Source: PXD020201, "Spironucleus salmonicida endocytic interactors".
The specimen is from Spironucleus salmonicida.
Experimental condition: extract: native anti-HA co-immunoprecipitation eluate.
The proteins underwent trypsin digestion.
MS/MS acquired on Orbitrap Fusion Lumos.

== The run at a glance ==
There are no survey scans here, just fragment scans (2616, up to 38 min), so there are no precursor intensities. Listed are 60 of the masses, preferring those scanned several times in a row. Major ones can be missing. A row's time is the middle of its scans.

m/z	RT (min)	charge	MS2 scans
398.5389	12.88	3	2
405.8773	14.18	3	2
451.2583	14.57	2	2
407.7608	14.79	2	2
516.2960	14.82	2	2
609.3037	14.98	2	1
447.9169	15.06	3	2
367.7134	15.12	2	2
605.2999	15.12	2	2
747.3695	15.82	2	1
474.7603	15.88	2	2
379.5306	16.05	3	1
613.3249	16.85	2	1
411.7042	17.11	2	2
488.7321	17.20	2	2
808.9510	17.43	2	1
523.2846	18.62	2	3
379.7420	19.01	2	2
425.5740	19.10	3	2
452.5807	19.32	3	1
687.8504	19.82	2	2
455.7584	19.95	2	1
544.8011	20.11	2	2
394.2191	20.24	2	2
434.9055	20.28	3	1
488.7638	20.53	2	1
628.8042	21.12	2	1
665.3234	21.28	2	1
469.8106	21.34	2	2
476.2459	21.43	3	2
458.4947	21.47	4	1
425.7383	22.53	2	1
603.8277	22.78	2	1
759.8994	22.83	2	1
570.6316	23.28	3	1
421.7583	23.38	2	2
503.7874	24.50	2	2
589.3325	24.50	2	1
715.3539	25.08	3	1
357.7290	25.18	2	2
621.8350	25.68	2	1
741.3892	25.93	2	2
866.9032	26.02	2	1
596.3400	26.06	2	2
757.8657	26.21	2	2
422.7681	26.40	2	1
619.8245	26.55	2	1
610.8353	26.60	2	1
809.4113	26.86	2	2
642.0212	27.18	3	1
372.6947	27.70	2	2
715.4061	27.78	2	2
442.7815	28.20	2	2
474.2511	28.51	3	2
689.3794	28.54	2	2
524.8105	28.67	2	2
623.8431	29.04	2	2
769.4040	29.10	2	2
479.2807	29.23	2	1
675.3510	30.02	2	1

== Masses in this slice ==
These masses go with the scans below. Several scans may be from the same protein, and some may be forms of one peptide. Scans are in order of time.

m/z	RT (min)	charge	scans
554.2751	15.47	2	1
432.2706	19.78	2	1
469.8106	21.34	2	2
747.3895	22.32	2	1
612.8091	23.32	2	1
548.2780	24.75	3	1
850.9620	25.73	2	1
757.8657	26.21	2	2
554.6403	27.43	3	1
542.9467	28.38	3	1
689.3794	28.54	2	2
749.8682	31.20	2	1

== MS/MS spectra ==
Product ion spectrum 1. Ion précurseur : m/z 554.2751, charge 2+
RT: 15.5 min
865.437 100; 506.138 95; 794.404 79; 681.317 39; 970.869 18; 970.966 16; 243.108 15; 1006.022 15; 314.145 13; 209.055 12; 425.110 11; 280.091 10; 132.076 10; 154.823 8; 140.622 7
Leading candidate: NQALNEQYK - 0.90
From: Tryptophanase (SS50377_10178, V6LYW6)
Fragment assignments: {"y5": 681.317, "y6 +L": 794.404, "y7 +A": 865.437, "b2 +NQ": 243.108, "b3 +A": 314.145}

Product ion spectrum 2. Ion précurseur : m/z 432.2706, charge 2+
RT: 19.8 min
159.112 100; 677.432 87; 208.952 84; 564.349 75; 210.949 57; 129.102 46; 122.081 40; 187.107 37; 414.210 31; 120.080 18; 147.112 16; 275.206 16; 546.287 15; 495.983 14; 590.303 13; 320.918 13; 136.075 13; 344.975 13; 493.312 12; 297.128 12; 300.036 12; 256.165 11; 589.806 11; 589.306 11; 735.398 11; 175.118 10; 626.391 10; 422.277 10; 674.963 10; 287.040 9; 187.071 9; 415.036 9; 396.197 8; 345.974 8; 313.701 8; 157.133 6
Leading candidate: SVIAAFKK - 0.99
From: 40S ribosomal protein S7 (SS50377_11092, V6LX05)
Fragment assignments: {"y1 +K": 147.112, "y2 +K": 275.206, "y3 +F": 422.277, "y4 +A": 493.312, "y5 +A": 564.349, "y6 +I": 677.432, "b2 +SV": 187.107, "y1-H2O": 129.102, "a2": 159.112, "internal-IAA": 256.165, "imm(F)": 120.080}

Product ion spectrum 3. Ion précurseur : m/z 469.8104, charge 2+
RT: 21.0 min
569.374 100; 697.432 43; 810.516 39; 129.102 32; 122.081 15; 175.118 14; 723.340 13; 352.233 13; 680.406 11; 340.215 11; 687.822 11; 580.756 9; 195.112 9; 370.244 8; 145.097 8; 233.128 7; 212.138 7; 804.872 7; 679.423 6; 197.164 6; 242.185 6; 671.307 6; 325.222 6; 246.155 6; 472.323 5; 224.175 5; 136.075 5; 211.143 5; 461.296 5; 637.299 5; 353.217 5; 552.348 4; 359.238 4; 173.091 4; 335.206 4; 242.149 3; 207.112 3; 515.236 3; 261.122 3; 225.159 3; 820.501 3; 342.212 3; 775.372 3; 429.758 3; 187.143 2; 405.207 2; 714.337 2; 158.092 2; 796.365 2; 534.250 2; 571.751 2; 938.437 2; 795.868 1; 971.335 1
Leading candidate: KLQPLLAR - 0.99
From: Clathrin heavy chain (SS50377_14164, V6LQ88)
Fragment assignments: {"y1 +R": 175.118, "y2 +A": 246.155, "y3 +L": 359.238, "y4 +L": 472.323, "y5 +P": 569.374, "y6 +Q": 697.432, "y7 +L": 810.516, "b2 +KL": 242.185, "b3 +Q": 370.244, "y1-NH3": 158.092, "y3-NH3": 342.212, "y5-NH3": 552.348, "y6-NH3": 680.406, "b2-H2O": 224.175, "b2-NH3": 225.159, "b3-H2O": 352.233, "b3-NH3": 353.217, "parent-NH3²⁺": 461.296, "internal-PL": 211.143, "internal-LQ": 242.149}

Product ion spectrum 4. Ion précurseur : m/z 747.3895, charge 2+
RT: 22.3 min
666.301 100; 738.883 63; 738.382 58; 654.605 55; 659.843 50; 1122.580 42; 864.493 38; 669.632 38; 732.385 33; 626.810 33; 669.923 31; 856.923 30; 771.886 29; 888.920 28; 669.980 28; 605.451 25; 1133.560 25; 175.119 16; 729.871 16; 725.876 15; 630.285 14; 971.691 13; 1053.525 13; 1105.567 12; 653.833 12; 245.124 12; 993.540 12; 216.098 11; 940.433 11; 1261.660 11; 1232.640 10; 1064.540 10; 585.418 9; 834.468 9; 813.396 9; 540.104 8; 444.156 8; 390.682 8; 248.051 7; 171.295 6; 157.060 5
Leading candidate: SQREEIFATAVSR - 0.99
From: Clathrin heavy chain (SS50377_14164, V6LQ88)
Fragment assignments: {"y1 +R": 175.119, "y8": 864.493, "y9 +E": 993.540, "y10 +E": 1122.580, "b2 +SQ": 216.098, "b5 +REE": 630.285, "b10": 1133.560, "y2-NH3": 245.124, "y11-NH3": 1261.660, "a10": 1105.567, "parent-H2O²⁺": 738.382, "parent-NH3²⁺": 738.883}

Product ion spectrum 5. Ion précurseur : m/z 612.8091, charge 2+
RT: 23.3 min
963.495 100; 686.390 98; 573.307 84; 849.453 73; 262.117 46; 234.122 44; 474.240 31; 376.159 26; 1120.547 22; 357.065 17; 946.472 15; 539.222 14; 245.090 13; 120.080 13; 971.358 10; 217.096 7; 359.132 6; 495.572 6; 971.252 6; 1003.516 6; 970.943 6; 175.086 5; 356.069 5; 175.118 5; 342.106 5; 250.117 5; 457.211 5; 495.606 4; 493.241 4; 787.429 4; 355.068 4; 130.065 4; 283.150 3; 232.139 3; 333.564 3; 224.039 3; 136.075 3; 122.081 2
Leading candidate: NFNYIVNQGR - 0.99
From: Tryptophanase (SS50377_10178, V6LYW6)
Fragment assignments: {"y1 +R": 175.118, "y2 +G": 232.139, "y4 +NQ": 474.240, "y5 +V": 573.307, "y6 +I": 686.390, "y7 +Y": 849.453, "y8 +N": 963.495, "b2 +NF": 262.117, "b3 +N": 376.159, "b4 +Y": 539.222, "y4-NH3": 457.211, "y8-NH3": 946.472, "b2-NH3": 245.090, "b3-NH3": 359.132, "a2": 234.122, "imm(F)": 120.080, "imm(Y)": 136.075}

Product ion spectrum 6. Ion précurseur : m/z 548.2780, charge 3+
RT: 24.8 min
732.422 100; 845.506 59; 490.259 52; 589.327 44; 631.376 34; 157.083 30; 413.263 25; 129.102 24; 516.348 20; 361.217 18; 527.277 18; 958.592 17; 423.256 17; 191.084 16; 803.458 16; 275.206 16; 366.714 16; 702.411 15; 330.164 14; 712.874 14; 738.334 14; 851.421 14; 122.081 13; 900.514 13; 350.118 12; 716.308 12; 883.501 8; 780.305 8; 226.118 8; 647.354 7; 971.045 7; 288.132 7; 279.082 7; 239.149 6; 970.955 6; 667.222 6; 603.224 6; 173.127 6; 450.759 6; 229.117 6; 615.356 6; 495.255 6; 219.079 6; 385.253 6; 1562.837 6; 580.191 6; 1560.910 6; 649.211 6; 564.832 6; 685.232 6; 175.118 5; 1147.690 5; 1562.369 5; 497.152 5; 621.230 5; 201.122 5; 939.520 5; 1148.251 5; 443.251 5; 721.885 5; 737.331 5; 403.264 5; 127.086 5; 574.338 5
Leading candidate: M[Oxidation]AMM[Oxidation]TSIITDLQKK - 0.99
From: Clathrin heavy chain (SS50377_14164, V6LQ88)
Fragment assignments: {"y2 +KK": 275.206, "y3 +Q": 403.264, "y4 +L": 516.348, "y5 +D": 631.376, "y6 +T": 732.422, "y6²⁺": 366.714, "y7 +I": 845.506, "y7²⁺": 423.256, "y8 +I": 958.592, "y11²⁺ +M[Oxidation]TS": 647.354, "y12²⁺ +M": 712.874, "b2 +M[Oxidation]A": 219.079, "b3 +M": 350.118, "b4 +M[Oxidation]": 497.152, "b6 +TS": 685.232, "y1-H2O": 129.102, "y3-H2O": 385.253, "y10-H2O²⁺": 564.832, "y11-CH4SO²⁺": 615.356, "b5-H2O": 580.191, "b6-CH4SO": 621.230, "b6-H2O": 667.222, "b7-H2O": 780.305, "a2": 191.084, "internal-SI-CO": 173.127, "internal-SI": 201.122, "internal-DL": 229.117, "internal-MM[Oxidation]": 279.082, "internal-ITD": 330.164, "internal-IITD": 443.251}
Further peaks fit a co-eluting peptide: KVPQVSTPTLVEVSR/3 at m/z 547.32, with y1 175.118, y3 361.217, y4 490.259, y5 589.327, y6 702.411, y7 803.458, y8 900.514

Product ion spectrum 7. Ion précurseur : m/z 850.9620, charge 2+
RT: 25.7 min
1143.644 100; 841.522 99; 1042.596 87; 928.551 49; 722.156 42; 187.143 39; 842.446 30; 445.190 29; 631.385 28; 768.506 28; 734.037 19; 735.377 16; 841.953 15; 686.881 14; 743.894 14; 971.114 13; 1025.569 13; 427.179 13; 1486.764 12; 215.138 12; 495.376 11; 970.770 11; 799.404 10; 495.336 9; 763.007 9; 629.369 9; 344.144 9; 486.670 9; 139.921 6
Leading candidate: TLDDLTNSPISQLKR - 0.99
From: Clathrin heavy chain (SS50377_14164, V6LQ88)
Fragment assignments: {"y5": 631.385, "y7 +PI": 841.522, "y8 +S": 928.551, "y9 +N": 1042.596, "y10 +T": 1143.644, "y13²⁺ +DDL": 743.894, "b2 +TL": 215.138, "b4 +DD": 445.190, "y9-NH3": 1025.569, "y13-NH3²⁺": 735.377, "b4-H2O": 427.179, "a2": 187.143, "parent-H2O²⁺": 841.953, "parent-NH3²⁺": 842.446, "internal-LDD": 344.144}

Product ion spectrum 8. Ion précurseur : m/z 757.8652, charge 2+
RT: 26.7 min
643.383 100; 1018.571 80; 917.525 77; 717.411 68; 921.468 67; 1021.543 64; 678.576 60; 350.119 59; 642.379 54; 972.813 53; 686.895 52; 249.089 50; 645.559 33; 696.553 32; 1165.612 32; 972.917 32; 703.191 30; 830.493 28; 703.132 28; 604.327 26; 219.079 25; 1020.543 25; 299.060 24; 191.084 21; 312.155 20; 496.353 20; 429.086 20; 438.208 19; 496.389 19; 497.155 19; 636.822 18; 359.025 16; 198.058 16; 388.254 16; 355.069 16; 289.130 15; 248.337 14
Compared with scan 6, the neutral mass is about 128.10 Da lighter. Shared peaks include that scan's b2, b3 and b4. Shifted by that mass: scan 6's y4 to 388.254 (y3 here), y6 to 604.327 (y5 here), y7 to 717.411 (y6 here), y8 to 830.493 (y7 here).
Leading candidate: M[Oxidation]AMM[Oxidation]TSIITDLQK - 0.90; or MAM[Oxidation]M[Oxidation]TSIITDLQK - 0.05
Too few site-determining ions to place the modification firmly.
From: Clathrin heavy chain (SS50377_14164, V6LQ88)
Fragment assignments for the leading candidate: {"y3 +LQK": 388.254, "y5 +TD": 604.327, "y6 +I": 717.411, "y7 +I": 830.493, "y8 +S": 917.525, "y9 +T": 1018.571, "y10 +M[Oxidation]": 1165.612, "b2 +M[Oxidation]A": 219.079, "b3 +M": 350.119, "b4 +M[Oxidation]": 497.155, "a2": 191.084}

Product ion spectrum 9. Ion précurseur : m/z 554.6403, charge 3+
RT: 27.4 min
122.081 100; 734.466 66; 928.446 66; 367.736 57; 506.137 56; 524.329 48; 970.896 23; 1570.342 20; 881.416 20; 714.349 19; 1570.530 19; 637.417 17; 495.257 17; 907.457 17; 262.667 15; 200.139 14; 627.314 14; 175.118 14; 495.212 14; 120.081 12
Leading candidate: QRDNLSVDPLHVLR - 0.90
From: Clathrin heavy chain (SS50377_14164, V6LQ88)
Fragment assignments: {"y1 +R": 175.118, "y4 +HVL": 524.329, "y4²⁺": 262.667, "y5 +L": 637.417, "y6 +P": 734.466, "y6²⁺": 367.736, "b5": 627.314, "b6 +S": 714.349, "b8 +VD": 928.446}

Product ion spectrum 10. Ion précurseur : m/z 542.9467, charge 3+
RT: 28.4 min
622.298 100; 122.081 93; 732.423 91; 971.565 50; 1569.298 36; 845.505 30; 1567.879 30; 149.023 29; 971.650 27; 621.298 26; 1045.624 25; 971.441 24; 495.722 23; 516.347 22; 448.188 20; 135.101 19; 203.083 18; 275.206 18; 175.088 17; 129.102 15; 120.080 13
Leading candidate: MAM[Oxidation]MTSIITDLQKK - 0.45; or MAMM[Oxidation]TSIITDLQKK - 0.40
Too few site-determining ions to place the modification firmly.
From: Clathrin heavy chain (SS50377_14164, V6LQ88)
Fragment assignments for the leading candidate: {"y2 +KK": 275.206, "y4 +LQ": 516.347, "y6 +TD": 732.423, "y7 +I": 845.505, "y9 +SI": 1045.624, "b2 +MA": 203.083, "y1-H2O": 129.102, "a2": 175.088}

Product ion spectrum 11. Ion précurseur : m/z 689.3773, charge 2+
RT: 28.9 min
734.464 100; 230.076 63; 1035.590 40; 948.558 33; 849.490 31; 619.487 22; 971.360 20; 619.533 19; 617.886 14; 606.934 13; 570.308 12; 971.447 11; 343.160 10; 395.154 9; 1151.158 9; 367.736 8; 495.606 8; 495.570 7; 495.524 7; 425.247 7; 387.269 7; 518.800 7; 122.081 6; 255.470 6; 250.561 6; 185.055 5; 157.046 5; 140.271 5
Relative to scan 9, this peptide measures about 284.16 Da lighter. Recurring here: scan 9's y6 and y6²⁺. Shifted by that mass: scan 9's b5 to 343.160 (b3 here).
Leading candidate: DNLSVDPLHVLR - 0.99
From: Clathrin heavy chain (SS50377_14164, V6LQ88)
Fragment assignments: {"y3 +VLR": 387.269, "y6 +PLH": 734.464, "y6²⁺": 367.736, "y7 +D": 849.490, "y7²⁺": 425.247, "y8 +V": 948.558, "y9 +S": 1035.590, "b2 +DN": 230.076, "b3 +L": 343.160}

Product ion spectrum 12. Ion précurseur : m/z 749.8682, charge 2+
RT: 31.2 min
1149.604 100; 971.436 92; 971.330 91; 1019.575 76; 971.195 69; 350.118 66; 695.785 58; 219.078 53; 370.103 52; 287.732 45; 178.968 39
Against scan 8, this peptide measures about 15.99 Da lighter. Recurring here: scan 8's b2 and b3. Shifted by that mass: scan 8's y10 to 1149.604.
Leading candidate: M[Oxidation]AMMTSIITDLQK - 0.55; or MAM[Oxidation]MTSIITDLQK - 0.05; or anything else - 0.40
Too few site-determining ions to place the modification firmly.
From: Clathrin heavy chain (SS50377_14164, V6LQ88), if the peptide is right
Fragment assignments for the leading candidate: {"y10": 1149.604, "b2 +M[Oxidation]A": 219.078, "b3 +M": 350.118}

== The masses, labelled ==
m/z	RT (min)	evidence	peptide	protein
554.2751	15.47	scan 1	NQALNEQYK	Tryptophanase (V6LYW6)
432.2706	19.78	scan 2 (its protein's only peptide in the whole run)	SVIAAFKK	40S ribosomal protein S7 (V6LX05) (rests on one peptide)
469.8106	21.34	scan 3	KLQPLLAR	Clathrin heavy chain (V6LQ88)
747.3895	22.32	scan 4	SQREEIFATAVSR	Clathrin heavy chain (V6LQ88)
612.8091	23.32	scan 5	NFNYIVNQGR	Tryptophanase (V6LYW6)
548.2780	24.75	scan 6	M[Oxidation]AMM[Oxidation]TSIITDLQKK	Clathrin heavy chain (V6LQ88)
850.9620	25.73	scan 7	TLDDLTNSPISQLKR	Clathrin heavy chain (V6LQ88)
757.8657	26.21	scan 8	M[Oxidation]AMM[Oxidation]TSIITDLQK (site uncertain)	Clathrin heavy chain (V6LQ88)
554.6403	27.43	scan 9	QRDNLSVDPLHVLR	Clathrin heavy chain (V6LQ88)
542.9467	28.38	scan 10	MAM[Oxidation]MTSIITDLQKK (site uncertain)	Clathrin heavy chain (V6LQ88)
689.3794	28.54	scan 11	DNLSVDPLHVLR	Clathrin heavy chain (V6LQ88)
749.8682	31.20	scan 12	M[Oxidation]AMMTSIITDLQK (uncertain)	Clathrin heavy chain (V6LQ88), if the peptide is right

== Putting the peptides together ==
- Scans 1 and 5: 2 peptides of Tryptophanase (SS50377_10178, V6LYW6). These scans cover residues 152-160 and 164-173 of its 575 residues.
- Scans 3, 4, 6, 7, 8, 9, 10 and 11: 7 peptides of Clathrin heavy chain (SS50377_14164, V6LQ88). These scans cover residues 1634-1647, 1689-1696, 1705-1719, 1776-1788 and 1819-1832 of its 1865 residues. Scan 12 may belong here too.